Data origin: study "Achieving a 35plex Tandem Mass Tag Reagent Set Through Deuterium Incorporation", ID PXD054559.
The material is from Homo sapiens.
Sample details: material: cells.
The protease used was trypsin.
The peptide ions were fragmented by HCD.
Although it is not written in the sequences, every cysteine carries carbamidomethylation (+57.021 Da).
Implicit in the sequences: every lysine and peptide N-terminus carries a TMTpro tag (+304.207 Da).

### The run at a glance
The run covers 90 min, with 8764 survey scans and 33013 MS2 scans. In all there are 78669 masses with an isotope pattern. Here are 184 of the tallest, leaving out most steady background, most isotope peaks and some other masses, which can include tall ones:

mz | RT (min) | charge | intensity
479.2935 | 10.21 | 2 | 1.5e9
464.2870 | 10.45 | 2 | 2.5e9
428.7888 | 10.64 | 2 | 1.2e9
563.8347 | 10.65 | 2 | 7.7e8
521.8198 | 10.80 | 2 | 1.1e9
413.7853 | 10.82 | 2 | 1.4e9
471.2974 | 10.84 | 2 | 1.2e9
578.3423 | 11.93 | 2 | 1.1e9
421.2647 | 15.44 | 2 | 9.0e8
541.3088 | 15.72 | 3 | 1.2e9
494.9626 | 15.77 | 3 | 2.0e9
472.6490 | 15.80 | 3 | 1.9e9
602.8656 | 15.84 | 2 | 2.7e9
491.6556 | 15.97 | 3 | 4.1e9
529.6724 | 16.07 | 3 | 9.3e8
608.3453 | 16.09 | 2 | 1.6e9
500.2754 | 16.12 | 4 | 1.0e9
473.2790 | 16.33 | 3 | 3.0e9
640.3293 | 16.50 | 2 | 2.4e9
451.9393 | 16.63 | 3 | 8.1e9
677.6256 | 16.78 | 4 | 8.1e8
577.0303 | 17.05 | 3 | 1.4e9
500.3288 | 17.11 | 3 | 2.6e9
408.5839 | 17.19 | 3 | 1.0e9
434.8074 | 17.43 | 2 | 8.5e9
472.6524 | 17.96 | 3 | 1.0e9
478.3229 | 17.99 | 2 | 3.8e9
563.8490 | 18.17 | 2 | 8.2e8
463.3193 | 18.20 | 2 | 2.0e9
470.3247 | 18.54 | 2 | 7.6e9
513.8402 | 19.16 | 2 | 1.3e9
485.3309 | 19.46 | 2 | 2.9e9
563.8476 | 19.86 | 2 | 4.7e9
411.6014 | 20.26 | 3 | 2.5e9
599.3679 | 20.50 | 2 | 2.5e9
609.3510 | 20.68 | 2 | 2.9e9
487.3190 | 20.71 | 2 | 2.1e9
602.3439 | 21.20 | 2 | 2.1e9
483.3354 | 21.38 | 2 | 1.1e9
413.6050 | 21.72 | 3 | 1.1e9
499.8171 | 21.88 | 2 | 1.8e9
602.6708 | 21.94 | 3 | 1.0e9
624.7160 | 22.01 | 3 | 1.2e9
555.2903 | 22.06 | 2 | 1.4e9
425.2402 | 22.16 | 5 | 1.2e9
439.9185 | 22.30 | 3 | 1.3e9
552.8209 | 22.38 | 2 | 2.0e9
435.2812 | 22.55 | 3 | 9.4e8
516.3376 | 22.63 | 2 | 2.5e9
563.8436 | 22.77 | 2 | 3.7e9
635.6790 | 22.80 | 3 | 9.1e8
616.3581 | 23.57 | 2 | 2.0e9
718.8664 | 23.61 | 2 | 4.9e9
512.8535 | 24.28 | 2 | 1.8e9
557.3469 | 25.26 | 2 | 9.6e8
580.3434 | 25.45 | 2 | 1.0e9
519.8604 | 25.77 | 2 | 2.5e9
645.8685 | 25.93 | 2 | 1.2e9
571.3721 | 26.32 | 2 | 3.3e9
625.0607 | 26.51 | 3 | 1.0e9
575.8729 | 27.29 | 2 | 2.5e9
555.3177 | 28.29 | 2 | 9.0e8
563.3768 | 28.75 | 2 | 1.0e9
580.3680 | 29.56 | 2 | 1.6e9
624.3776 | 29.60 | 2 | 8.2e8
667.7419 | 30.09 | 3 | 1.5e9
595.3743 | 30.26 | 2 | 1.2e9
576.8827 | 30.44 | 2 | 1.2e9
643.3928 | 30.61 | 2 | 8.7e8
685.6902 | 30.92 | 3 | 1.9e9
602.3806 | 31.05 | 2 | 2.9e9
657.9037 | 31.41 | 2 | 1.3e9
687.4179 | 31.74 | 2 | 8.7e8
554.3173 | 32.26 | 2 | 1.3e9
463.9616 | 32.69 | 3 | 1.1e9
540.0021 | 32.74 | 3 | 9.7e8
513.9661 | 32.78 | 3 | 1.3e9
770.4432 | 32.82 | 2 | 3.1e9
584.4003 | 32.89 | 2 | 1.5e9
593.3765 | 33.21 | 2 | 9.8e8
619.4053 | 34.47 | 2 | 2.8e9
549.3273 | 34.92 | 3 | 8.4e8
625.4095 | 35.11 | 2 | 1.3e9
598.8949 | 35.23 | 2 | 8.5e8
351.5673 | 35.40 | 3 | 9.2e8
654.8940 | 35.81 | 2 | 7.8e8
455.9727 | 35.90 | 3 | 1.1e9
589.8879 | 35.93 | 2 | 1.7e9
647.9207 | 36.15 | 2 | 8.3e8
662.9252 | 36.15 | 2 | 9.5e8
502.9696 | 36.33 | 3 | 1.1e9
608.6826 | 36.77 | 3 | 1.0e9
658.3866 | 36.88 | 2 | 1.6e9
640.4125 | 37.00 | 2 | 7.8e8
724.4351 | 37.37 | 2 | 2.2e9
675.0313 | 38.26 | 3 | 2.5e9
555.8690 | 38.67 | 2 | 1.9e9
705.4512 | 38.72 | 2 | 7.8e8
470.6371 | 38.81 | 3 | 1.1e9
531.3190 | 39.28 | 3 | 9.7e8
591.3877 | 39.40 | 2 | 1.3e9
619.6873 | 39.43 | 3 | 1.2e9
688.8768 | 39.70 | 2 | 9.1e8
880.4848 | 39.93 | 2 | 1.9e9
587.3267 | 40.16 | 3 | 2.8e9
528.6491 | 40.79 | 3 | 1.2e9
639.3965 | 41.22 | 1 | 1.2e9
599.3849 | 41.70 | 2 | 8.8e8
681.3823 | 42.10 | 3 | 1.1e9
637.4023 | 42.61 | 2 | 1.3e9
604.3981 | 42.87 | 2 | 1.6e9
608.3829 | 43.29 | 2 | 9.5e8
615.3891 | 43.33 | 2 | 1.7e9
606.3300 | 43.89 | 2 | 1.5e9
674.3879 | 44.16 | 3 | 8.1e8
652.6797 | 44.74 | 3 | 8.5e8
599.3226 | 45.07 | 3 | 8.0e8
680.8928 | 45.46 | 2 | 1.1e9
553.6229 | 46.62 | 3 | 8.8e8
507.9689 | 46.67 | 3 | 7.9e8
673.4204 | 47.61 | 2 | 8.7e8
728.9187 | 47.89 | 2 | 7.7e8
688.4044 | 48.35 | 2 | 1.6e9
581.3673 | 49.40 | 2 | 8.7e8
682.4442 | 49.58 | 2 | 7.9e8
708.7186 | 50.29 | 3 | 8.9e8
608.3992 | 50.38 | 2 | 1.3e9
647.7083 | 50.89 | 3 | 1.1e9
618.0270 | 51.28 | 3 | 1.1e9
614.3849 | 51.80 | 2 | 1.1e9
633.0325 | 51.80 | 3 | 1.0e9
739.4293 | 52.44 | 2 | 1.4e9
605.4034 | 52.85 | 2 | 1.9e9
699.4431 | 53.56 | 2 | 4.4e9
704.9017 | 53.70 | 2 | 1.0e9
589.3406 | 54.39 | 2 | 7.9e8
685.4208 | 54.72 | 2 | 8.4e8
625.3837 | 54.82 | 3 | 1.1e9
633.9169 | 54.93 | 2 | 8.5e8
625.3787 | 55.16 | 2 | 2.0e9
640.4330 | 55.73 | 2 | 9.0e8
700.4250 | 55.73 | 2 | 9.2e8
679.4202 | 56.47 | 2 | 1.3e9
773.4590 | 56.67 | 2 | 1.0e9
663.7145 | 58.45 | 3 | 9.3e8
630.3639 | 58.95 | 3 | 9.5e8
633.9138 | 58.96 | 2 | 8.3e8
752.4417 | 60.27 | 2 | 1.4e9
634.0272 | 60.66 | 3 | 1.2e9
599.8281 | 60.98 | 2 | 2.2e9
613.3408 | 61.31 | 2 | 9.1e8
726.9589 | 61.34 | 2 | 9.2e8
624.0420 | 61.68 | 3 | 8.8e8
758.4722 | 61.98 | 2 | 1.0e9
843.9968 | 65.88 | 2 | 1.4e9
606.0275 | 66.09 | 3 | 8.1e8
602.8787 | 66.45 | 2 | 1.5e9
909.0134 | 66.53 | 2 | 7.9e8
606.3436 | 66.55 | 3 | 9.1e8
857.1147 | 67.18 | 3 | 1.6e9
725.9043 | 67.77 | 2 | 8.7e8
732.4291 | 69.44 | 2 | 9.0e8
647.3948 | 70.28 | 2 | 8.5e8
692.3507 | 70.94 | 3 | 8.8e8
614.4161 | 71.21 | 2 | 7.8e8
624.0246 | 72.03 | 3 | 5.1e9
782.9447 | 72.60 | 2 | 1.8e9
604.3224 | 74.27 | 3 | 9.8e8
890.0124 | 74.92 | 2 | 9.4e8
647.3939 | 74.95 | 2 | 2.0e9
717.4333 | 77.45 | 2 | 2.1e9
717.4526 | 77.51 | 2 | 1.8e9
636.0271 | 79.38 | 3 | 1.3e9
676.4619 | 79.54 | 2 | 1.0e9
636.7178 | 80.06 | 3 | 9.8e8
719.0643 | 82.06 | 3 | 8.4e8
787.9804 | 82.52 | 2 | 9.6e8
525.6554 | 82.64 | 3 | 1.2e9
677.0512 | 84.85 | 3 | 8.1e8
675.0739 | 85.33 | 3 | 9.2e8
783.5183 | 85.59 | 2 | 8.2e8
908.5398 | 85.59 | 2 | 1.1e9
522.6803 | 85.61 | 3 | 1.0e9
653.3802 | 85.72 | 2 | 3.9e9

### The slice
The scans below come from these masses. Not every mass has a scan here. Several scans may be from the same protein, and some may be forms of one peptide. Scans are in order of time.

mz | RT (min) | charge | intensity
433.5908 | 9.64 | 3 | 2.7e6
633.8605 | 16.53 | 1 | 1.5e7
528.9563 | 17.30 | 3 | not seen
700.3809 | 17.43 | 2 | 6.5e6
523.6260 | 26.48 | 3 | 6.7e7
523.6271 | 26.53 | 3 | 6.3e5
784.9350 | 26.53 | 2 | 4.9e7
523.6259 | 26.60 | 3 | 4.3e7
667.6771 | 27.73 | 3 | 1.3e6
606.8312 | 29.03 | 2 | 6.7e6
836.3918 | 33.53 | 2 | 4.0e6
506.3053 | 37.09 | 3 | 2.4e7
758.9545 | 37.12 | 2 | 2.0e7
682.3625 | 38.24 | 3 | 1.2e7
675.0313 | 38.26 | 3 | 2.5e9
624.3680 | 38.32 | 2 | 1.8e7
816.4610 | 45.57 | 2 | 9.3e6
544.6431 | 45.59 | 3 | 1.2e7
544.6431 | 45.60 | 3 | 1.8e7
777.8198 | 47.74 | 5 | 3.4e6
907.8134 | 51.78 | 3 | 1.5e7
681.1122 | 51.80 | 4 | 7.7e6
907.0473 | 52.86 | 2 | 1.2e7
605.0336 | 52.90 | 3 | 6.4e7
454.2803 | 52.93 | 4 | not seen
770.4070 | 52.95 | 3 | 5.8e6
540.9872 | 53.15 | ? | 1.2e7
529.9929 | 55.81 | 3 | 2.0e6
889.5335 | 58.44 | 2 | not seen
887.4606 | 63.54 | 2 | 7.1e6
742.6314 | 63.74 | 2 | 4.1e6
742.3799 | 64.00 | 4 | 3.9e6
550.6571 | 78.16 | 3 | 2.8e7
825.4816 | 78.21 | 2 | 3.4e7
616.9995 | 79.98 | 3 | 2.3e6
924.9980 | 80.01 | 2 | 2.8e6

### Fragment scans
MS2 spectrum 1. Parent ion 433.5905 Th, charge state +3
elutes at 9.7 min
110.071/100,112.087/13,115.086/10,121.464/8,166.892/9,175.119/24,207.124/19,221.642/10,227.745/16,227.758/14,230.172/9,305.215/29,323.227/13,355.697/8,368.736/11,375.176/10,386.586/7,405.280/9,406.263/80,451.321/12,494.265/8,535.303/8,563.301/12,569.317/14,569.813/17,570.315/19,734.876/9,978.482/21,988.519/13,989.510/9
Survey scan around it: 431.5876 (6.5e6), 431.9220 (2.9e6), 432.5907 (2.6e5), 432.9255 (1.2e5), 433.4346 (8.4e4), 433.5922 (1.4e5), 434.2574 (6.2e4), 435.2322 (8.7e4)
Interpreted peaks: none made
Top candidate: unknown

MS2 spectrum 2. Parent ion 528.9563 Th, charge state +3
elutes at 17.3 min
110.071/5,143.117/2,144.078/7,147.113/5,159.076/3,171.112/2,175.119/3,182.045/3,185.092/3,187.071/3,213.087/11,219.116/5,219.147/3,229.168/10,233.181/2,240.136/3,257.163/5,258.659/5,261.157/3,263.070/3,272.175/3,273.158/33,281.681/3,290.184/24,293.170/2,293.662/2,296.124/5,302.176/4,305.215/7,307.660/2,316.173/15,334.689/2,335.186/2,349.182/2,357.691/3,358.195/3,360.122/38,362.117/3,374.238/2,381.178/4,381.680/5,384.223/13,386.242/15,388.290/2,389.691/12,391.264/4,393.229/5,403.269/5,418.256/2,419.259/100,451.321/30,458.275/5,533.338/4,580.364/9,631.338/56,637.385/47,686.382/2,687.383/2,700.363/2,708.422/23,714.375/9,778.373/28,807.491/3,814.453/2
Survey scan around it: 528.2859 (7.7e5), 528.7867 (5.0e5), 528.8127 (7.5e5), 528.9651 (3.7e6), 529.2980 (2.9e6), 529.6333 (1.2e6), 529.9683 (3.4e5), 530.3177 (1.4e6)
Interpreted peaks: {"451.32": "y(1)", "580.36": "y(2)", "637.39": "y(3)", "708.42": "y(4)", "807.49": "y(5)", "419.26": "b(1)", "631.34": "b(3)", "778.37": "b(4)", "281.68": "y(2)-H2O++", "714.38": "b(4)-CH4SO", "391.26": "a(1)", "143.12": "internal-VA-CO", "159.08": "internal-GE-CO", "171.11": "internal-VA", "185.09": "internal-PD-CO", "187.07": "internal-GE", "213.09": "internal-PD", "263.07": "internal-DM(ox)", "360.12": "internal-PDM(ox)", "305.22": "tag ion"}
Top candidate: NPDM(ox)VAGEK [99%]
Protein: Eukaryotic translation initiation factor 2 subunit 2 (EIF2S2, P20042)

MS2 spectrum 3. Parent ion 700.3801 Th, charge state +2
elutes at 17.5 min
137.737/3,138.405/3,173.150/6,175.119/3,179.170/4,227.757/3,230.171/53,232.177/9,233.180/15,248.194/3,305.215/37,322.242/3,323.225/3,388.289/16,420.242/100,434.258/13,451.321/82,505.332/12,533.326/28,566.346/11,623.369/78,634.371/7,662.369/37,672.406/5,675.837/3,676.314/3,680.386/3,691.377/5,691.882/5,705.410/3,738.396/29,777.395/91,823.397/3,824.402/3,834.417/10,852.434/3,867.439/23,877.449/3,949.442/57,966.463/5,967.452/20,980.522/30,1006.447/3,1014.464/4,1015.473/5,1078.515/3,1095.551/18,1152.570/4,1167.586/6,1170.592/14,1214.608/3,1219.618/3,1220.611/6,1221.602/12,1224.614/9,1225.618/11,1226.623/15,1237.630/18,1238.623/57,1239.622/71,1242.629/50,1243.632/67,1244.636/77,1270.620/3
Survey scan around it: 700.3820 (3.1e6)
Interpreted peaks: {"451.32": "y(1)", "566.35": "y(2)", "623.37": "y(3)", "738.40": "y(4)", "867.44": "y(5)", "980.52": "y(6)", "420.24": "b(1)", "533.33": "b(2)", "662.37": "b(3)", "777.40": "b(4)", "834.42": "b(5)", "949.44": "b(6)", "505.33": "a(2)", "634.37": "a(3)", "691.38": "prec-H2O++", "305.22": "tag ion", "691.88": "prec-H2O++ 13C"}
Top candidate: DIEDGDK [98%]
Protein: Cullin-4B (CUL4B, Q13620)

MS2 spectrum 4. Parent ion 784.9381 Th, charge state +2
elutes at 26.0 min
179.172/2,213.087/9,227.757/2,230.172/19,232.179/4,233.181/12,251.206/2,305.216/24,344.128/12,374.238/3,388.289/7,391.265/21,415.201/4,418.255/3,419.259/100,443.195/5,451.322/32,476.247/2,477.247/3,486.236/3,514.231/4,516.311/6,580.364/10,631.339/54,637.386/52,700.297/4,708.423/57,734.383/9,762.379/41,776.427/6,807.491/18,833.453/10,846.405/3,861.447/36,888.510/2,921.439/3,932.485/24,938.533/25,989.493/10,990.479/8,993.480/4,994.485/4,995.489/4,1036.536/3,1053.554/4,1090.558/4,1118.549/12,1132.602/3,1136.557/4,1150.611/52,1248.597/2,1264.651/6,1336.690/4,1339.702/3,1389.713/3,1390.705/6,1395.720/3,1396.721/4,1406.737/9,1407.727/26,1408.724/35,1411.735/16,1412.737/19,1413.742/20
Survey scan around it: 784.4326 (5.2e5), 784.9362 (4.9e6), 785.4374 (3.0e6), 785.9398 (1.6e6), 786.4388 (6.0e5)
Compared with scan 2, the neutral mass is about 15.99 Da lighter. The peaks in common include that scan's b(1), b(3), y(1), y(2), y(3), y(4) and y(5). Shifted by that mass: scan 2's b(4) to 762.38.
Interpreted peaks: {"451.32": "y(1)", "580.36": "y(2)", "637.39": "y(3)", "708.42": "y(4)", "807.49": "y(5)", "938.53": "y(6)", "1053.55": "y(7)", "1150.61": "y(8)", "419.26": "b(1)", "516.31": "b(2)", "631.34": "b(3)", "762.38": "b(4)", "861.45": "b(5)", "932.49": "b(6)", "1118.55": "b(8)", "1036.54": "y(7)-NH3", "1132.60": "y(8)-H2O", "391.27": "a(1)", "734.38": "a(4)", "833.45": "a(5)", "1090.56": "a(8)", "776.43": "prec-NH3++", "213.09": "internal-PD", "344.13": "internal-PDM", "443.20": "internal-PDMV", "514.23": "internal-PDMVA", "305.22": "tag ion"}
Top candidate: NPDMVAGEK [99%]
Protein: Eukaryotic translation initiation factor 2 subunit 2 (EIF2S2, P20042)

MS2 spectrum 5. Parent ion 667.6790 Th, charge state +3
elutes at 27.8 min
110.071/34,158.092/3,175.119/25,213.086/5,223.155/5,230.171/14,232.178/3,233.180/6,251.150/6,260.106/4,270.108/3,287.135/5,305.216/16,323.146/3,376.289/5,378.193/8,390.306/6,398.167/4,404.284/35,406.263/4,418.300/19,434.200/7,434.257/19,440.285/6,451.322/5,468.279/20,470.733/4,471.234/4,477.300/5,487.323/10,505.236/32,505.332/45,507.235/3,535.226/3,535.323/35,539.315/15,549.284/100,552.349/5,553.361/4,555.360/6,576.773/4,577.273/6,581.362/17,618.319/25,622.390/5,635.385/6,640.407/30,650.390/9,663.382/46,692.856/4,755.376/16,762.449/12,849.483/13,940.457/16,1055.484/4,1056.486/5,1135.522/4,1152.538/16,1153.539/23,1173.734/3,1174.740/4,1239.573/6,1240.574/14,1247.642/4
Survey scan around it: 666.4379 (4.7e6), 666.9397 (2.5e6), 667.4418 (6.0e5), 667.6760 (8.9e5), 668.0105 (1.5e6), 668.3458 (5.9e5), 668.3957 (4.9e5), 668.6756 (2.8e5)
Interpreted peaks: {"175.12": "y(1)", "434.20": "y(4)", "505.24": "y(5)", "618.32": "y(6)", "755.38": "y(7)", "378.19": "y(7)++", "940.46": "y(9)", "470.73": "y(9)++", "1055.48": "y(10)", "1152.54": "y(11)", "576.77": "y(11)++", "1239.57": "y(12)", "404.28": "b(1)", "535.32": "b(2)", "663.38": "b(3)", "762.45": "b(4)", "849.48": "b(5)", "158.09": "y(1)-NH3", "1135.52": "y(11)-NH3", "376.29": "a(1)", "635.39": "a(3)", "213.09": "internal-PD", "223.16": "internal-HL-CO", "251.15": "internal-HL", "260.11": "internal-MQ", "270.11": "internal-PDG", "323.15": "internal-GQH", "398.17": "internal-PDGQ", "535.23": "internal-PDGQH", "110.07": "immonium H", "305.22": "tag ion", "471.23": "y(9)++ 13C", "1056.49": "y(10) 13C", "1153.54": "y(11) 13C"}
Top candidate: VMQVSPDGQHLASGDR [99%]
Protein: WD repeat-containing protein 62 (WDR62, O43379)

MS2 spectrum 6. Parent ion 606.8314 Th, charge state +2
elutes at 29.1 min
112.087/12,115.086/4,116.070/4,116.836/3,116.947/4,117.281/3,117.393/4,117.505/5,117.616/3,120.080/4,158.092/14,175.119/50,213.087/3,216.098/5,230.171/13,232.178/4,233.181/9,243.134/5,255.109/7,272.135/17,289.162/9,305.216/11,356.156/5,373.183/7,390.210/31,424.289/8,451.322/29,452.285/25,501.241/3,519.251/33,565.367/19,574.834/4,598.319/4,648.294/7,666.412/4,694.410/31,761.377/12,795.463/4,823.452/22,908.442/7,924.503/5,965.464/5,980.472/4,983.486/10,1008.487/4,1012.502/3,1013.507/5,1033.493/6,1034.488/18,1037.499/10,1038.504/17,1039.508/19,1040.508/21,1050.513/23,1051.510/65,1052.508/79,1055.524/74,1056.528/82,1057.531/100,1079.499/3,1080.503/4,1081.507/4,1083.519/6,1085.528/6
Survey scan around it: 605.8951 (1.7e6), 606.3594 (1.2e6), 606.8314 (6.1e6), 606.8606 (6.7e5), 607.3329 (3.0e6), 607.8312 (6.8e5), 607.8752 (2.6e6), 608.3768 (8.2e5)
Interpreted peaks: {"175.12": "y(1)", "289.16": "y(2)", "390.21": "y(3)", "519.25": "y(4)", "648.29": "y(5)", "761.38": "y(6)", "452.29": "b(1)", "565.37": "b(2)", "694.41": "b(3)", "823.45": "b(4)", "924.50": "b(5)", "158.09": "y(1)-NH3", "272.14": "y(2)-NH3", "373.18": "y(3)-NH3", "501.24": "y(4)-H2O", "424.29": "a(1)", "666.41": "a(3)", "795.46": "a(4)", "598.32": "prec-NH3++", "112.09": "immonium R-NH3", "120.08": "immonium F", "305.22": "tag ion"}
Top candidate: FLEETNR [99%]
Protein: Cullin-4B (CUL4B, Q13620)

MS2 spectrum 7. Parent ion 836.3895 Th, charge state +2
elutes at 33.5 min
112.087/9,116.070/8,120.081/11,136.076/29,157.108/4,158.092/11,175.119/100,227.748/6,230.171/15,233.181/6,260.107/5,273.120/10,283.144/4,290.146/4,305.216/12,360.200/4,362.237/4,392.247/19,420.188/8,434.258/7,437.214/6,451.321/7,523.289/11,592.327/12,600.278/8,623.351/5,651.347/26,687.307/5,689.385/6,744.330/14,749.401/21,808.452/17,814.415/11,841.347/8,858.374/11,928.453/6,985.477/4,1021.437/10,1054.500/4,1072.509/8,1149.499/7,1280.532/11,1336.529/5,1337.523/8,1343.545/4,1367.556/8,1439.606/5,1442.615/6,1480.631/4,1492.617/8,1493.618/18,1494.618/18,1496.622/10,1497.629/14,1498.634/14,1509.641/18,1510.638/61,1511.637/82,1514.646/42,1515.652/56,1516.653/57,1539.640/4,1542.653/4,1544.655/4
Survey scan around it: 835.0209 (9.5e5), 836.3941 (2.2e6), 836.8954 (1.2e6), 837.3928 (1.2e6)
Interpreted peaks: {"175.12": "y(1)", "290.15": "y(2)", "437.21": "y(3)", "600.28": "y(4)", "687.31": "y(5)", "744.33": "y(6)", "858.37": "y(7)", "1021.44": "y(8)", "1149.50": "y(9)", "1280.53": "y(10)", "392.25": "b(1)", "523.29": "b(2)", "651.35": "b(3)", "814.42": "b(4)", "928.45": "b(5)", "985.48": "b(6)", "1072.51": "b(7)", "157.11": "y(1)-H2O", "158.09": "y(1)-NH3", "273.12": "y(2)-NH3", "420.19": "y(3)-NH3", "841.35": "y(7)-NH3", "1054.50": "b(7)-H2O", "1480.63": "b(10)-NH3", "623.35": "a(3)", "112.09": "immonium R-NH3", "120.08": "immonium F", "136.08": "immonium Y", "305.22": "tag ion"}
Top candidate: SMQYNGSYFDR [99%]
Protein: DNA fragmentation factor subunit beta (DFFB, O76075)

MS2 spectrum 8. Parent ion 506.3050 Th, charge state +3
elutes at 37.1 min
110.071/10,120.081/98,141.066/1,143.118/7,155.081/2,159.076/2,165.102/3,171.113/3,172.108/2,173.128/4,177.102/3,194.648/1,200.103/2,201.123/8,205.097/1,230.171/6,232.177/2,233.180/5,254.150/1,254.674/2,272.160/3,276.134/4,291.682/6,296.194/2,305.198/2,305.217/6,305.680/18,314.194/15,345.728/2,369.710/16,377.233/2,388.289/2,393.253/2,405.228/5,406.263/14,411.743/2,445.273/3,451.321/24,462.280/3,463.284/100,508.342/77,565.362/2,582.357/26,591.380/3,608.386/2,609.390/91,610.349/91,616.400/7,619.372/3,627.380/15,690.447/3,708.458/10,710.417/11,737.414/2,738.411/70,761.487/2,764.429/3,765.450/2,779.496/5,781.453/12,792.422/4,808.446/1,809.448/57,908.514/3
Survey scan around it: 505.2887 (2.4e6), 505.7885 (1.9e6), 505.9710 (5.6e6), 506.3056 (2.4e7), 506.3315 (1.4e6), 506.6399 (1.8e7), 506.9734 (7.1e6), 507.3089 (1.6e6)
Interpreted peaks: {"451.32": "y(1)", "508.34": "y(2)", "254.67": "y(2)++", "609.39": "y(3)", "305.20": "y(3)++", "708.46": "y(4)", "779.50": "y(5)", "406.26": "b(1)", "463.28": "b(2)", "610.35": "b(3)", "738.41": "b(4)", "809.45": "b(5)", "908.51": "b(6)", "591.38": "y(3)-H2O", "296.19": "y(3)-H2O++", "690.45": "y(4)-H2O", "345.73": "y(4)-H2O++", "761.49": "y(5)-H2O", "445.27": "b(2)-H2O", "792.42": "b(5)-NH3", "582.36": "a(3)", "710.42": "a(4)", "781.45": "a(5)", "141.07": "internal-TG-H2O", "143.12": "internal-AV-CO", "159.08": "internal-TG", "171.11": "internal-AV", "172.11": "internal-QA-CO", "173.13": "internal-VT-CO", "177.10": "internal-GF-CO", "200.10": "internal-QA", "201.12": "internal-VT", "205.10": "internal-GF", "254.15": "internal-AVT-H2O", "272.16": "internal-AVT", "276.13": "internal-FQ", "120.08": "immonium F", "305.22": "tag ion"}
Top candidate: TGFQAVTGK [99%]
Protein: Eukaryotic translation initiation factor 2 subunit 2 (EIF2S2, P20042)

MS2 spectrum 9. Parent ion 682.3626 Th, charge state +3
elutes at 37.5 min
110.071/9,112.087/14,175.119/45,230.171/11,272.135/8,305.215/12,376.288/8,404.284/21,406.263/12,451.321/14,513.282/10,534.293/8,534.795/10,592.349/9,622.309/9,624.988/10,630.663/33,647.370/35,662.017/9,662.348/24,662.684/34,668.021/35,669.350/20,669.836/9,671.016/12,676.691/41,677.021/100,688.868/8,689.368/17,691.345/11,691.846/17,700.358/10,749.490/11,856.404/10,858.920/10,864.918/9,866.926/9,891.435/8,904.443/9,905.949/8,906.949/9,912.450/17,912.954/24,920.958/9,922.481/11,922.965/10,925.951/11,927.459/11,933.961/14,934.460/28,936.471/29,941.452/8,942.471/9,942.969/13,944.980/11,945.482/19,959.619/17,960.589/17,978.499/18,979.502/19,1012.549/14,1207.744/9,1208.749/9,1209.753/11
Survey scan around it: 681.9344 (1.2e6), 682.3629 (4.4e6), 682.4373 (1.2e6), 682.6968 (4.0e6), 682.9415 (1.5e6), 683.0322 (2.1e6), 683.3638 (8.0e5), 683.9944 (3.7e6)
Interpreted peaks: {"175.12": "y(1)", "978.50": "y(8)", "647.37": "b(3)", "534.29": "b(6)++", "272.14": "y(2)-NH3", "691.35": "y(11)-NH3++", "927.46": "b(13)-NH3++", "676.69": "prec-NH3+++", "112.09": "immonium R-NH3", "305.22": "tag ion", "534.80": "b(6)++ 13C", "691.85": "y(11)-NH3++ 13C", "979.50": "y(8) 13C"}
Top candidate: NLDIERPTYTNLNR with a sodium ion in place of a proton (+21.982 Da) (unlocalised) [40%]
Protein: Tubulin alpha-1A chain (TUBA1A, Q71U36) (or a close relative), if the peptide is right

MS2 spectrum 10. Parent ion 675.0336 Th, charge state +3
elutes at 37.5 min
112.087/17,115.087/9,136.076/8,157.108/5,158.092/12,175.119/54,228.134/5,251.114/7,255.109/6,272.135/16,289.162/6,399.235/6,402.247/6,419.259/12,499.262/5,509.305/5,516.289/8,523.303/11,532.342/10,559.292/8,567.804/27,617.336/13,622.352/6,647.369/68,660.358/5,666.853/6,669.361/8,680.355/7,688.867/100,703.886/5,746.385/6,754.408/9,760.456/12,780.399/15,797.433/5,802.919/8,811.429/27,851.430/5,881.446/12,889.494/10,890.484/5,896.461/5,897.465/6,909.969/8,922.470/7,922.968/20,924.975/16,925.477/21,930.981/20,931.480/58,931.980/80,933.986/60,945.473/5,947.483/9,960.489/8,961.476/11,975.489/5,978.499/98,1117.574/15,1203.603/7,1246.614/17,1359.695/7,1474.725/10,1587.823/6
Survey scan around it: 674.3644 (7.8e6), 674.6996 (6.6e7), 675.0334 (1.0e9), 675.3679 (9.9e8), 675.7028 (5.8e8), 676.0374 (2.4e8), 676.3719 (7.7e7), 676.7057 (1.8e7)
Interpreted peaks: {"175.12": "y(1)", "289.16": "y(2)", "402.25": "y(3)", "516.29": "y(4)", "617.34": "y(5)", "780.40": "y(6)", "881.45": "y(7)", "978.50": "y(8)", "567.80": "y(9)++", "688.87": "y(11)++", "746.39": "y(12)++", "802.92": "y(13)++", "419.26": "b(1)", "532.34": "b(2)", "647.37": "b(3)", "760.46": "b(4)", "889.49": "b(5)", "523.30": "b(6)++", "622.35": "b(8)++", "703.89": "b(9)++", "754.41": "b(10)++", "811.43": "b(11)++", "157.11": "y(1)-H2O", "158.09": "y(1)-NH3", "272.14": "y(2)-NH3", "499.26": "y(4)-NH3", "960.49": "y(8)-H2O", "961.48": "y(8)-NH3", "1117.57": "y(9)-NH3", "559.29": "y(9)-NH3++", "1246.61": "y(10)-NH3", "1359.70": "y(11)-NH3", "680.36": "y(11)-NH3++", "1474.73": "y(12)-NH3", "1587.82": "y(13)-NH3", "669.36": "prec-NH3+++", "228.13": "internal-NL", "399.24": "internal-IER", "112.09": "immonium R-NH3", "136.08": "immonium Y"}
Top candidate: NLDIERPTYTNLNR [99%]
Protein: Tubulin alpha-1A chain (TUBA1A, Q71U36) (or a close relative)

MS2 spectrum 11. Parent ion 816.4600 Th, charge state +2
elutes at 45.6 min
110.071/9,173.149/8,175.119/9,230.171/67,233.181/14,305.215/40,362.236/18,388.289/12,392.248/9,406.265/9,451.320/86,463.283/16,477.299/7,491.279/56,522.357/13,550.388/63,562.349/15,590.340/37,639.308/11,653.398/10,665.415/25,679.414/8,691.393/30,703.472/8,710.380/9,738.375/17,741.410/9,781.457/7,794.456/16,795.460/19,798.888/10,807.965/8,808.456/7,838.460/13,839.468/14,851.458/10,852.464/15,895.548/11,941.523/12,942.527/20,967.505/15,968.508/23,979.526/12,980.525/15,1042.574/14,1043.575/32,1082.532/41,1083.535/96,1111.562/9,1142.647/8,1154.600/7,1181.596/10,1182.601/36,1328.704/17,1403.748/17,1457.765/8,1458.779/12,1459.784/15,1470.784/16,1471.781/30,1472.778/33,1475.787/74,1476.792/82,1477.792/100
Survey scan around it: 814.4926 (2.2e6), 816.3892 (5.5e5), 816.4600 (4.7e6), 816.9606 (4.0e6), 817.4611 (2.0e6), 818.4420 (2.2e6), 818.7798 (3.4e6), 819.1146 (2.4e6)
Interpreted peaks: {"451.32": "y(1)", "550.39": "y(2)", "665.42": "y(3)", "794.46": "y(4)", "941.52": "y(5)", "1042.57": "y(6)", "362.24": "b(1)", "491.28": "b(2)", "590.34": "b(3)", "691.39": "b(4)", "838.46": "b(5)", "967.51": "b(6)", "1082.53": "b(7)", "1181.60": "b(8)", "463.28": "a(2)", "562.35": "a(3)", "305.22": "tag ion"}
Top candidate: GEVTFEDVK [99%]
Protein: Electrogenic aspartate/glutamate antiporter SLC25A13, mitochondrial (SLC25A13, Q9UJS0)

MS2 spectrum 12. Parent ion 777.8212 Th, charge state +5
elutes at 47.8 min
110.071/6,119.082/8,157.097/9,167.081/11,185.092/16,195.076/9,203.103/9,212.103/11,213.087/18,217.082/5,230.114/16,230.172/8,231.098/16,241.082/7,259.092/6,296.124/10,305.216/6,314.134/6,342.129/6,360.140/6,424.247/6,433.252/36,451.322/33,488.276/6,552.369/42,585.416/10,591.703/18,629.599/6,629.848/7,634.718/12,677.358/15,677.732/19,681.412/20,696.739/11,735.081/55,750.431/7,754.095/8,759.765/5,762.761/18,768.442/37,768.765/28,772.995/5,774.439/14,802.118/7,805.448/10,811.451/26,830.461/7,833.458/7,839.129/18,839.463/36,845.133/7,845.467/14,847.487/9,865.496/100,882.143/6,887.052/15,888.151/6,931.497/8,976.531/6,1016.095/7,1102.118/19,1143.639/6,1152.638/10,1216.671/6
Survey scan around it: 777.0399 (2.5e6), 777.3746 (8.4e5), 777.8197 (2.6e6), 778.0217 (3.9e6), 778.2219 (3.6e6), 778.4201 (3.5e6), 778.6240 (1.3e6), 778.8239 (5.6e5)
Interpreted peaks: {"451.32": "y(1)", "552.37": "y(2)", "681.41": "y(3)", "768.44": "y(4)", "865.50": "y(5)", "433.25": "y(5)++", "585.42": "b(2)++", "773.00": "b(5)++", "887.05": "b(7)++", "591.70": "b(7)+++", "634.72": "b(8)+++", "1016.10": "b(9)++", "677.73": "b(9)+++", "696.74": "b(10)+++", "1102.12": "b(11)++", "735.08": "b(11)+++", "1152.64": "b(12)++", "768.77": "b(12)+++", "1216.67": "b(13)++", "811.45": "b(13)+++", "845.13": "b(14)+++", "888.15": "b(15)+++", "750.43": "y(4)-H2O", "847.49": "y(5)-H2O", "424.25": "y(5)-H2O++", "976.53": "y(6)-NH3", "488.28": "y(6)-H2O++", "1143.64": "b(12)-H2O++", "157.10": "internal-PS-CO", "167.08": "internal-PS-H2O", "185.09": "internal-PS", "203.10": "internal-TE-CO", "212.10": "internal-TQ-H2O", "213.09": "internal-TE-H2O", "217.08": "internal-DT", "230.11": "internal-TQ", "231.10": "internal-TE", "241.08": "internal-EE-H2O", "259.09": "internal-EE", "296.12": "internal-PSE-H2O", "314.13": "internal-PSE", "342.13": "internal-TEE-H2O", "360.14": "internal-TEE", "305.22": "tag ion", "845.47": "b(14)+++ 13C"}
Top candidate: KKPFMLDEEGDTQTEETQPSETK [99%]
Protein: Eukaryotic translation initiation factor 2 subunit 2 (EIF2S2, P20042)

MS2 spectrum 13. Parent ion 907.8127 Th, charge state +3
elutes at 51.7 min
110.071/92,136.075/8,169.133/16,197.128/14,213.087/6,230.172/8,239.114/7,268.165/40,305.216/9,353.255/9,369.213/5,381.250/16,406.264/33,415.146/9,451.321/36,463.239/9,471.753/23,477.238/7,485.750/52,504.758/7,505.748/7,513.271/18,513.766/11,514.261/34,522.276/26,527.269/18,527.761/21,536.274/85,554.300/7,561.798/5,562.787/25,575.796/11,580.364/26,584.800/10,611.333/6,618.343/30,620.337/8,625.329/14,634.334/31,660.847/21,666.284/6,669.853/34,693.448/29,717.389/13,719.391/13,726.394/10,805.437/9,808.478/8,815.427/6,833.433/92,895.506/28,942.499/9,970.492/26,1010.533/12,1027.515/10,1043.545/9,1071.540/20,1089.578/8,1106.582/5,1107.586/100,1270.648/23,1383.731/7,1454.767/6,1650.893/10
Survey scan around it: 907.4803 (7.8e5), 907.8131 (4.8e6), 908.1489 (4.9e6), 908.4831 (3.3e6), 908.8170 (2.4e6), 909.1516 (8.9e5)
Interpreted peaks: {"451.32": "y(1)", "580.36": "y(2)", "693.45": "y(3)", "808.48": "y(4)", "895.51": "y(5)", "1010.53": "y(6)", "1107.59": "y(7)", "554.30": "y(7)++", "1270.65": "y(8)", "1383.73": "y(9)", "1454.77": "y(10)", "1650.89": "y(12)", "406.26": "b(1)", "618.34": "b(3)", "719.39": "b(4)", "833.43": "b(5)", "970.49": "b(6)", "485.75": "b(6)++", "1071.54": "b(7)", "536.27": "b(7)++", "584.80": "b(8)++", "634.33": "b(9)++", "669.85": "b(10)++", "726.39": "b(11)++", "1089.58": "y(7)-H2O", "1043.55": "y(16)-H2O++", "815.43": "b(5)-H2O", "477.24": "b(6)-NH3++", "527.27": "b(7)-H2O++", "527.76": "b(7)-NH3++", "575.80": "b(8)-H2O++", "625.33": "b(9)-H2O++", "660.85": "b(10)-H2O++", "717.39": "b(11)-H2O++", "805.44": "a(5)", "942.50": "a(6)", "169.13": "internal-PV-CO", "197.13": "internal-PV", "213.09": "internal-PD", "239.11": "internal-HT", "268.17": "internal-PVA", "369.21": "internal-TPVA", "381.25": "internal-PVAL", "415.15": "internal-PDSD", "666.28": "internal-PDTNHT", "110.07": "immonium H", "136.08": "immonium Y", "305.22": "tag ion"}
Top candidate: TPDTNHTPVALYPDSDLEK [99%]
Protein: NF-kappa-B inhibitor beta (NFKBIB, Q15653)

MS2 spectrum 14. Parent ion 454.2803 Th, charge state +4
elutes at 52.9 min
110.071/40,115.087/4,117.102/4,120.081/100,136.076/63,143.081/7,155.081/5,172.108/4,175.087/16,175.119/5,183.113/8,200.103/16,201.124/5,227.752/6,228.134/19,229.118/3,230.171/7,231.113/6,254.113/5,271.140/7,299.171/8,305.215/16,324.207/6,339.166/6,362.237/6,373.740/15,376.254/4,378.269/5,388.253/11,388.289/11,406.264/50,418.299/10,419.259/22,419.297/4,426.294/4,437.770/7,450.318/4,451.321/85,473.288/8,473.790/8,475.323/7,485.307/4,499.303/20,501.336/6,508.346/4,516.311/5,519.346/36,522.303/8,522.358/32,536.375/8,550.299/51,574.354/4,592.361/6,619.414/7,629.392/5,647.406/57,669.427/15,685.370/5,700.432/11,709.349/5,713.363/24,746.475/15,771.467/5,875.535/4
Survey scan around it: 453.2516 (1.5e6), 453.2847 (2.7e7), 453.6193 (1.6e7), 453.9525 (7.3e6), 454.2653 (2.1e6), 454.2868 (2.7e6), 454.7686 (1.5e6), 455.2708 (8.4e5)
Interpreted peaks: {"451.32": "y(1)", "522.36": "y(2)", "669.43": "y(3)", "406.26": "b(1)", "519.35": "b(2)", "647.41": "b(3)", "746.48": "b(4)", "501.34": "b(2)-H2O", "629.39": "b(3)-H2O", "378.27": "a(1)", "619.41": "a(3)", "115.09": "internal-AA-CO", "143.08": "internal-AA", "172.11": "internal-QA-CO", "200.10": "internal-QA", "228.13": "internal-QV", "271.14": "internal-QAA", "299.17": "internal-VQA", "120.08": "immonium F", "305.22": "tag ion"}
Top candidate: TLQVQAAQFAK picked at isotope +1 [90%]
Protein: Biogenesis of lysosome-related organelles complex 1 subunit 1 (BLOC1S1, P78537)

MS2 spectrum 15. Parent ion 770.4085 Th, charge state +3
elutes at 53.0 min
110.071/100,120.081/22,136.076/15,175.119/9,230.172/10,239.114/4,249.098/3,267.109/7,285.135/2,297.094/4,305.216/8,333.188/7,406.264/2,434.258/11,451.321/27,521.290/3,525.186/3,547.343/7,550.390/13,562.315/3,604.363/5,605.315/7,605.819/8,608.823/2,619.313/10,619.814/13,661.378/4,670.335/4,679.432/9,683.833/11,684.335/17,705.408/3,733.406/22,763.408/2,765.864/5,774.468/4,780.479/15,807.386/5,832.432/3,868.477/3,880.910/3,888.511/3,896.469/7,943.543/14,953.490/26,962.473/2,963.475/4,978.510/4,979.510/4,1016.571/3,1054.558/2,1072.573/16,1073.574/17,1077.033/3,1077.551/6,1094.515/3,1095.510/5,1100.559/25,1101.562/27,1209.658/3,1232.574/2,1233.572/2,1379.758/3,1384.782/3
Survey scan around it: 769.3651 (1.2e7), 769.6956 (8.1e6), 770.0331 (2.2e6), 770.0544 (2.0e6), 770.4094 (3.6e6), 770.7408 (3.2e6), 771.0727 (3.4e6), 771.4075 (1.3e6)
Interpreted peaks: {"451.32": "y(1)", "550.39": "y(2)", "679.43": "y(3)", "780.48": "y(4)", "943.54": "y(5)", "434.26": "b(1)", "547.34": "b(2)", "604.36": "b(3)", "733.41": "b(4)", "896.47": "b(5)", "953.49": "b(6)", "1100.56": "b(7)", "619.31": "b(8)++", "683.83": "b(9)++", "406.26": "a(1)", "705.41": "a(4)", "868.48": "a(5)", "239.11": "internal-HE-CO", "249.10": "internal-HE-H2O", "267.11": "internal-HE", "285.14": "internal-FH", "110.07": "immonium H", "120.08": "immonium F", "136.08": "immonium Y", "305.22": "tag ion", "619.81": "b(8)++ 13C", "684.34": "b(9)++ 13C", "1101.56": "b(7) 13C"}
Top candidate: ELGEYGFHEYTEVK [90%]
Protein: Aldehyde dehydrogenase 1A1 (ALDH1A1, P00352)

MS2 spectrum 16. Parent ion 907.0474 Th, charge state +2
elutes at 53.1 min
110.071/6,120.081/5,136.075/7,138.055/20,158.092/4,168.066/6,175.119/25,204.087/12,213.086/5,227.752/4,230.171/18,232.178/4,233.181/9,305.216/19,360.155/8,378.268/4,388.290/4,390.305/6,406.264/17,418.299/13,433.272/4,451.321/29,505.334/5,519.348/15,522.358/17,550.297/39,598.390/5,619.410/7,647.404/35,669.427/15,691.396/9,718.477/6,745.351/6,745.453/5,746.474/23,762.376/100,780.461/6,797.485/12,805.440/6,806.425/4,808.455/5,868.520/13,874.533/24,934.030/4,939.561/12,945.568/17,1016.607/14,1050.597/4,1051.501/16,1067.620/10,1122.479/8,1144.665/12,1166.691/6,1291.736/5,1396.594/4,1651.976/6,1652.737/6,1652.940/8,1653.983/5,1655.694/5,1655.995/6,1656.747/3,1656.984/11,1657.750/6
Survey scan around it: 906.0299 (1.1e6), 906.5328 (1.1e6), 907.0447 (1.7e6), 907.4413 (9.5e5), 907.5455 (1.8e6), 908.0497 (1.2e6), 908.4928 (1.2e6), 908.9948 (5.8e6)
Interpreted peaks: {"451.32": "y(1)", "522.36": "y(2)", "669.43": "y(3)", "797.49": "y(4)", "868.52": "y(5)", "939.56": "y(6)", "1067.62": "y(7)", "1166.69": "y(8)", "406.26": "b(1)", "519.35": "b(2)", "647.40": "b(3)", "746.47": "b(4)", "874.53": "b(5)", "945.57": "b(6)", "1016.61": "b(7)", "1144.67": "b(8)", "1291.74": "b(9)", "505.33": "y(2)-NH3", "780.46": "y(4)-NH3", "1050.60": "y(7)-NH3", "378.27": "a(1)", "619.41": "a(3)", "718.48": "a(4)", "120.08": "immonium F", "305.22": "tag ion"}
Top candidate: TLQVQAAQFAK [99%]
Protein: Biogenesis of lysosome-related organelles complex 1 subunit 1 (BLOC1S1, P78537)

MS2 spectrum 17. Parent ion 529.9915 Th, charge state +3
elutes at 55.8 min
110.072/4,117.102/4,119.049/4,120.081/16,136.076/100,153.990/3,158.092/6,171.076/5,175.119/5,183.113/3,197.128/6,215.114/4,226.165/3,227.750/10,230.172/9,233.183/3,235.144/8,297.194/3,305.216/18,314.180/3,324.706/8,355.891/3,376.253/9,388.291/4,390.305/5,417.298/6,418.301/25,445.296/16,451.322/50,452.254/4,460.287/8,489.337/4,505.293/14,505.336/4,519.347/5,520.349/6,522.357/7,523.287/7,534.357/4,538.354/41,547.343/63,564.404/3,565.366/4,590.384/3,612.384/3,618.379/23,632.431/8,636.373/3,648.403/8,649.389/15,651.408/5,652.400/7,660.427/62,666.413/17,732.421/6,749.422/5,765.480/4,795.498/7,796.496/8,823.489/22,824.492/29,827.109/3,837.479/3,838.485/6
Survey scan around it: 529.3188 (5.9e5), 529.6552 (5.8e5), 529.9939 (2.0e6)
Interpreted peaks: {"451.32": "y(1)", "226.17": "y(1)++", "538.35": "y(2)", "666.41": "y(3)", "765.48": "y(4)", "418.30": "b(1)", "547.34": "b(2)", "660.43": "b(3)", "823.49": "b(4)", "520.35": "y(2)-H2O", "648.40": "y(3)-H2O", "649.39": "y(3)-NH3", "324.71": "y(3)-H2O++", "390.31": "a(1)", "519.35": "a(2)", "632.43": "a(3)", "795.50": "a(4)", "136.08": "immonium Y", "305.22": "tag ion"}
Top candidate: LEIYVQSK [99%]
Protein: Isoform 3 of Ligand-dependent corepressor (LCOR, Q96JN0-3)

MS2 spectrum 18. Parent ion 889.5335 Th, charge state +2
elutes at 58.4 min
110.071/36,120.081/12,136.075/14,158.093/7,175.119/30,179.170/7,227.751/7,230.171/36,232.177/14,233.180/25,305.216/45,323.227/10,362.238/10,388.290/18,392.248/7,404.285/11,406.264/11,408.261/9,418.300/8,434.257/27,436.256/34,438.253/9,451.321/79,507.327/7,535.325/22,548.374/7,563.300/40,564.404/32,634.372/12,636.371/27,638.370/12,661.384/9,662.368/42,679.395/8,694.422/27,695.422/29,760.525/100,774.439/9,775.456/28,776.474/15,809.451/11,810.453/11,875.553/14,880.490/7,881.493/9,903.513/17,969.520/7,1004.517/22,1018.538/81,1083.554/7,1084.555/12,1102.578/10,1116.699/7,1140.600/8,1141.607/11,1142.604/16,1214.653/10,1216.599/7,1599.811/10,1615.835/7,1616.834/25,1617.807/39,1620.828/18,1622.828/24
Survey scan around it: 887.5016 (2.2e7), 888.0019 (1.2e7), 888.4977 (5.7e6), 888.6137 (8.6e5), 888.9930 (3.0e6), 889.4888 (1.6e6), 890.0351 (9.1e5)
Interpreted peaks: {"451.32": "y(1)", "564.40": "y(2)", "760.53": "y(4)", "875.55": "y(5)", "1116.70": "y(7)", "434.26": "b(1)", "563.30": "b(2)", "662.37": "b(3)", "775.46": "b(4)", "903.51": "b(5)", "1018.54": "b(6)", "1214.65": "b(8)", "406.26": "a(1)", "634.37": "a(3)", "305.22": "tag ion"}
Top candidate: EEVLQDPVLK [99%]
Protein: Dehydrogenase/reductase SDR family member 1 (DHRS1, Q96LJ7)

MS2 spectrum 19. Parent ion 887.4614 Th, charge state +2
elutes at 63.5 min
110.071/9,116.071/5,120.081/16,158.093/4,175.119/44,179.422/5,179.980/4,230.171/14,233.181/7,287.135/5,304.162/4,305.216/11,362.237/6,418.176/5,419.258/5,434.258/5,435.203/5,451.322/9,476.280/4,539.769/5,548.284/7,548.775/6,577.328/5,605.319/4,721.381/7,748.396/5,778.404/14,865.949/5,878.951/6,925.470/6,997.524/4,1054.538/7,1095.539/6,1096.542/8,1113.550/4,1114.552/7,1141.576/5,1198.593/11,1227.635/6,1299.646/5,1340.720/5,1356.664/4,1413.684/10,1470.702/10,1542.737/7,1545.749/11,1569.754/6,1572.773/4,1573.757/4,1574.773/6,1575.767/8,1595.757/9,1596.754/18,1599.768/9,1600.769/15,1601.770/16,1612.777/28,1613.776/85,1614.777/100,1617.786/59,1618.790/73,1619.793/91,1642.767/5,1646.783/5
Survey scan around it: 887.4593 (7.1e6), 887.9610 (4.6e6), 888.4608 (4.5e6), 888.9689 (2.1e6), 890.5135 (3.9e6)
Interpreted peaks: {"175.12": "y(1)", "304.16": "y(2)", "435.20": "y(3)", "548.28": "y(4)", "362.24": "b(1)", "419.26": "b(2)", "476.28": "b(3)", "577.33": "b(4)", "721.38": "b(6)", "778.40": "b(7)", "925.47": "b(8)", "1113.55": "b(10)", "158.09": "y(1)-NH3", "287.14": "y(2)-NH3", "418.18": "y(3)-NH3", "1095.54": "b(10)-H2O", "878.95": "prec-NH3++", "120.08": "immonium F", "305.22": "tag ion", "1096.54": "b(10)-H2O 13C"}
Top candidate: GGGTGSGFTSLLMER [99%]
Protein: Tubulin alpha-1A chain (TUBA1A, Q71U36) (or a close relative)

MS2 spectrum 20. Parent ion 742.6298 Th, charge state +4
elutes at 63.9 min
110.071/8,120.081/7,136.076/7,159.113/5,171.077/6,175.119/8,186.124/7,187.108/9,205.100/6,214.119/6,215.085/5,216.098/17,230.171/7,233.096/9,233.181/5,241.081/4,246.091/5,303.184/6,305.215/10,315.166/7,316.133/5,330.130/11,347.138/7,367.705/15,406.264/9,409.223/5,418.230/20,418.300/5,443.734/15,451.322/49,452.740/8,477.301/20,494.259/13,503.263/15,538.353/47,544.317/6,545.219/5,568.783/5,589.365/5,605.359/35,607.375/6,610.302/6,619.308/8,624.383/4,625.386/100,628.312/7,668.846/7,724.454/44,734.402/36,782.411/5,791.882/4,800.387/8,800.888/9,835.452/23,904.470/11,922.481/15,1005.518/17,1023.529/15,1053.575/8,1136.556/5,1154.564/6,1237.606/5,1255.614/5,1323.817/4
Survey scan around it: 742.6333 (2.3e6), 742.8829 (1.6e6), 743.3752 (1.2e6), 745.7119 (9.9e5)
Interpreted peaks: {"451.32": "y(1)", "538.35": "y(2)", "625.39": "y(3)", "724.45": "y(4)", "1053.58": "y(7)", "406.26": "b(1)", "477.30": "b(2)", "605.36": "b(3)", "734.40": "b(4)", "835.45": "b(5)", "922.48": "b(6)", "1023.53": "b(7)", "1154.56": "b(8)", "1255.61": "b(9)", "607.38": "y(3)-H2O", "782.41": "y(12)-NH3++", "904.47": "b(6)-H2O", "1005.52": "b(7)-H2O", "1136.56": "b(8)-H2O", "1237.61": "b(9)-H2O", "159.11": "internal-VS-CO", "186.12": "internal-NV-CO", "187.11": "internal-VS", "205.10": "internal-TM-CO", "214.12": "internal-NV", "215.09": "internal-TM-H2O", "216.10": "internal-SQ", "233.10": "internal-TM", "246.09": "internal-MN", "315.17": "internal-VSQ", "330.13": "internal-VDD", "347.14": "internal-TMN", "305.22": "tag ion"}
Top candidate: TAQETSTMTMNVSQVDDVVSSK picked at isotope +1 [95%]
Protein: Protein ELYS (AHCTF1, Q8WYP5)

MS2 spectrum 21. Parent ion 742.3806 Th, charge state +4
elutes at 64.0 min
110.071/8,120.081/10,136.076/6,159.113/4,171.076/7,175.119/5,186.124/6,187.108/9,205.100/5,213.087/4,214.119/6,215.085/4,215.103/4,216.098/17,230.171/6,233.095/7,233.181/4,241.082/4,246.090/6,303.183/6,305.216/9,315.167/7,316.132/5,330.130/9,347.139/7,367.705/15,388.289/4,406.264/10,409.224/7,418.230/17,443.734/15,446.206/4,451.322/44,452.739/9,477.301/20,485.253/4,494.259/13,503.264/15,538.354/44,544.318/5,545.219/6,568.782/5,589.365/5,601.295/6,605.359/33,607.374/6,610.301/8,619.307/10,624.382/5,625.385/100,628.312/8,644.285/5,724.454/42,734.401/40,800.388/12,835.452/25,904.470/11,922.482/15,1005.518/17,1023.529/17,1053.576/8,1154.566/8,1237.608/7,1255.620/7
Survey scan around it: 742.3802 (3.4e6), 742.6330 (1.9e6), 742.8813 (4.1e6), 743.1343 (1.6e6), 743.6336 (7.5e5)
Interpreted peaks: {"451.32": "y(1)", "538.35": "y(2)", "625.39": "y(3)", "724.45": "y(4)", "1053.58": "y(7)", "406.26": "b(1)", "477.30": "b(2)", "605.36": "b(3)", "734.40": "b(4)", "835.45": "b(5)", "922.48": "b(6)", "1023.53": "b(7)", "1154.57": "b(8)", "1255.62": "b(9)", "607.37": "y(3)-H2O", "904.47": "b(6)-H2O", "1005.52": "b(7)-H2O", "1237.61": "b(9)-H2O", "159.11": "internal-VS-CO", "186.12": "internal-NV-CO", "187.11": "internal-VS", "205.10": "internal-TM-CO", "214.12": "internal-NV", "215.09": "internal-TM-H2O", "215.10": "internal-VD", "216.10": "internal-SQ", "233.10": "internal-TM", "246.09": "internal-MN", "315.17": "internal-VSQ", "330.13": "internal-VDD", "347.14": "internal-TMN", "446.21": "internal-TMNV", "305.22": "tag ion"}
Top candidate: TAQETSTMTMNVSQVDDVVSSK [99%]
Protein: Protein ELYS (AHCTF1, Q8WYP5)

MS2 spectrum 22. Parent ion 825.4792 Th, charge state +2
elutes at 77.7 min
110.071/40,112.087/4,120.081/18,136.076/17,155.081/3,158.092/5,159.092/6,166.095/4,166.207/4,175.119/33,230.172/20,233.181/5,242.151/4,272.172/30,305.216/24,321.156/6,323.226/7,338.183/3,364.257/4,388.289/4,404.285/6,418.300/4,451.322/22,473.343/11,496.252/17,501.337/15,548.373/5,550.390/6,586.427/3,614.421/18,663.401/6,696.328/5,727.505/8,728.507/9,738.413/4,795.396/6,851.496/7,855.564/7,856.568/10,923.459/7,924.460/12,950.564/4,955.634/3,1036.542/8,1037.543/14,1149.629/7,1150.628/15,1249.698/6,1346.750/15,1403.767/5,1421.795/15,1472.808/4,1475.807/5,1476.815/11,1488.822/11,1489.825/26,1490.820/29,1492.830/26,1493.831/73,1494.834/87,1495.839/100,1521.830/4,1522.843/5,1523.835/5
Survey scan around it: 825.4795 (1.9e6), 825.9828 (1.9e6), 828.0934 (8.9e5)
Interpreted peaks: {"175.12": "y(1)", "338.18": "y(2)", "496.25": "y(4)", "696.33": "y(6)", "795.40": "y(7)", "923.46": "y(8)", "1036.54": "y(9)", "1149.63": "y(10)", "501.34": "b(2)", "614.42": "b(3)", "727.51": "b(4)", "855.56": "b(5)", "158.09": "y(1)-NH3", "321.16": "y(2)-NH3", "473.34": "a(2)", "586.43": "a(3)", "112.09": "immonium R-NH3", "136.08": "immonium Y", "305.22": "tag ion"}
Top candidate: PVLLQVAESAYR [99%]
Protein: Electrogenic aspartate/glutamate antiporter SLC25A13, mitochondrial (SLC25A13, Q9UJS0)

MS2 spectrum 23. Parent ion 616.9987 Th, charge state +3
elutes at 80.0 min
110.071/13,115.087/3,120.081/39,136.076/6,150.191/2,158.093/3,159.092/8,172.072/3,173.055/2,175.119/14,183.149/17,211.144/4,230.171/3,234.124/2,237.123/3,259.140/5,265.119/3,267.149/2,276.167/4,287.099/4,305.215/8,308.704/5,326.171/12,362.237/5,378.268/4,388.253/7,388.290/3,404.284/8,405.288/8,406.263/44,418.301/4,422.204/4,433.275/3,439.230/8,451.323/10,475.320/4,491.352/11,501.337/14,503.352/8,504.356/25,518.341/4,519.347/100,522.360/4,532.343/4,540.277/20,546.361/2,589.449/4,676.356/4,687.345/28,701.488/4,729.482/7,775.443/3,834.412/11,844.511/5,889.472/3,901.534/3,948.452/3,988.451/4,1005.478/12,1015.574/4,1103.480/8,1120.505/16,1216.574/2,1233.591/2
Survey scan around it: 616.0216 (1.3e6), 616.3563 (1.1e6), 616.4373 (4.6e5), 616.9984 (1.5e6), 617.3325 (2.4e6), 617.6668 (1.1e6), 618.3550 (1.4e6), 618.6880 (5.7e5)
Interpreted peaks: {"175.12": "y(1)", "276.17": "y(2)", "439.23": "y(3)", "540.28": "y(4)", "687.35": "y(5)", "834.41": "y(6)", "948.45": "y(7)", "1005.48": "y(8)", "1120.51": "y(9)", "1233.59": "y(10)", "406.26": "b(1)", "519.35": "b(2)", "729.48": "b(4)", "844.51": "b(5)", "901.53": "b(6)", "1015.57": "b(7)", "158.09": "y(1)-NH3", "259.14": "y(2)-NH3", "422.20": "y(3)-NH3", "988.45": "y(8)-NH3", "1103.48": "y(9)-NH3", "1216.57": "y(10)-NH3", "501.34": "b(2)-H2O", "378.27": "a(1)", "491.35": "a(2)", "701.49": "a(4)", "172.07": "internal-GN", "173.06": "internal-DG", "183.15": "internal-IP-CO", "211.14": "internal-IP", "237.12": "internal-TY-CO", "265.12": "internal-TY", "287.10": "internal-DGN", "326.17": "internal-PID", "120.08": "immonium F", "136.08": "immonium Y", "305.22": "tag ion"}
Top candidate: TIPIDGNFFTYTR [99%]
Protein: Aldehyde dehydrogenase 1A1 (ALDH1A1, P00352)

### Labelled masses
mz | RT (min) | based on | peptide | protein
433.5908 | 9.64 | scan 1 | unassigned | -
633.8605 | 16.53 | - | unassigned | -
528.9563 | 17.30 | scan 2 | NPDM(ox)VAGEK | EIF2S2
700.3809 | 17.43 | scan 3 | DIEDGDK | CUL4B
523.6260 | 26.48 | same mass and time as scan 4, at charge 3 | NPDMVAGEK | EIF2S2
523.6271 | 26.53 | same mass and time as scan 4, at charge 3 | NPDMVAGEK | EIF2S2
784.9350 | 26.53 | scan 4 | NPDMVAGEK | EIF2S2
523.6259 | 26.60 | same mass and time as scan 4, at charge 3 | NPDMVAGEK | EIF2S2
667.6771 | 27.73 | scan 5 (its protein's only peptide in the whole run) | VMQVSPDGQHLASGDR | WDR62 (rests on one peptide)
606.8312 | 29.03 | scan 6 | FLEETNR | CUL4B
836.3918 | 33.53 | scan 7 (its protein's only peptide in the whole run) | SMQYNGSYFDR | DFFB (rests on one peptide)
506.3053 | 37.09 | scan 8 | TGFQAVTGK | EIF2S2
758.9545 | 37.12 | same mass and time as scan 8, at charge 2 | TGFQAVTGK | EIF2S2
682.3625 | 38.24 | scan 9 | NLDIERPTYTNLNR plus a sodium ion in place of a proton (+21.982 Da), site not determined (only a guess) | TUBA1A (or a close relative), if the peptide is right
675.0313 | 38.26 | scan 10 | NLDIERPTYTNLNR | TUBA1A (or a close relative)
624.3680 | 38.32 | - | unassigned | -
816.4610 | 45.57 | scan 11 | GEVTFEDVK | SLC25A13
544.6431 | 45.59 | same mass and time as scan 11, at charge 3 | GEVTFEDVK | SLC25A13
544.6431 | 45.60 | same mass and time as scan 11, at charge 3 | GEVTFEDVK | SLC25A13
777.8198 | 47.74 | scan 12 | KKPFMLDEEGDTQTEETQPSETK | EIF2S2
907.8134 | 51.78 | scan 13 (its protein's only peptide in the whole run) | TPDTNHTPVALYPDSDLEK | NFKBIB (rests on one peptide)
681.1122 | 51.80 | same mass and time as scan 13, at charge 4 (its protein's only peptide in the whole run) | TPDTNHTPVALYPDSDLEK | NFKBIB (rests on one peptide)
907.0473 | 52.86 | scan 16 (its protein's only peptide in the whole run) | TLQVQAAQFAK | BLOC1S1 (rests on one peptide)
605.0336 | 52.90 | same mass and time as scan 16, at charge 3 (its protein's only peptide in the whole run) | TLQVQAAQFAK | BLOC1S1 (rests on one peptide)
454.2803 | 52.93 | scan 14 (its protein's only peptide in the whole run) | TLQVQAAQFAK picked at isotope +1 | BLOC1S1 (rests on one peptide)
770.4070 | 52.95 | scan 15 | ELGEYGFHEYTEVK | ALDH1A1
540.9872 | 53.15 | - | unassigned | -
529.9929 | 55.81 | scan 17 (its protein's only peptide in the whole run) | LEIYVQSK | LCOR (rests on one peptide)
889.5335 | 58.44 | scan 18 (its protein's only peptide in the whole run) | EEVLQDPVLK | DHRS1 (rests on one peptide)
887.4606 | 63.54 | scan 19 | GGGTGSGFTSLLMER | TUBA1A (or a close relative)
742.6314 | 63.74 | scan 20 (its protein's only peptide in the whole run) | TAQETSTMTMNVSQVDDVVSSK picked at isotope +1 | AHCTF1 (rests on one peptide)
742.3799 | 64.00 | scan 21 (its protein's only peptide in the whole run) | TAQETSTMTMNVSQVDDVVSSK | AHCTF1 (rests on one peptide)
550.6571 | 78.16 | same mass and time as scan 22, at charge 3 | PVLLQVAESAYR | SLC25A13
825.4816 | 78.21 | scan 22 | PVLLQVAESAYR | SLC25A13
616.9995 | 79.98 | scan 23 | TIPIDGNFFTYTR | ALDH1A1
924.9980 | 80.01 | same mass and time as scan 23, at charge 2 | TIPIDGNFFTYTR | ALDH1A1

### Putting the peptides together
- Scans 2, 4, 8 and 12: 3 peptides of Eukaryotic translation initiation factor 2 subunit 2 (EIF2S2, P20042). These scans cover residues 20-42, 191-199 and 316-324 of its 333 residues.
- Scans 3 and 6: 2 peptides of Cullin-4B (CUL4B, Q13620). These scans cover residues 389-395 and 801-807 of its 913 residues.
- Scans 10 and 19: 2 peptides of Tubulin alpha-1A chain (TUBA1A, Q71U36). These scans cover residues 142-156 and 216-229 of its 451 residues. Each could also come from a close relative. Scan 9 may belong here too.
- Scans 11 and 22: 2 peptides of Electrogenic aspartate/glutamate antiporter SLC25A13, mitochondrial (SLC25A13, Q9UJS0). These scans cover residues 105-113 and 320-331 of its 675 residues.
- Scans 15 and 23: 2 peptides of Aldehyde dehydrogenase 1A1 (ALDH1A1, P00352). These scans cover residues 144-156 and 477-490 of its 501 residues.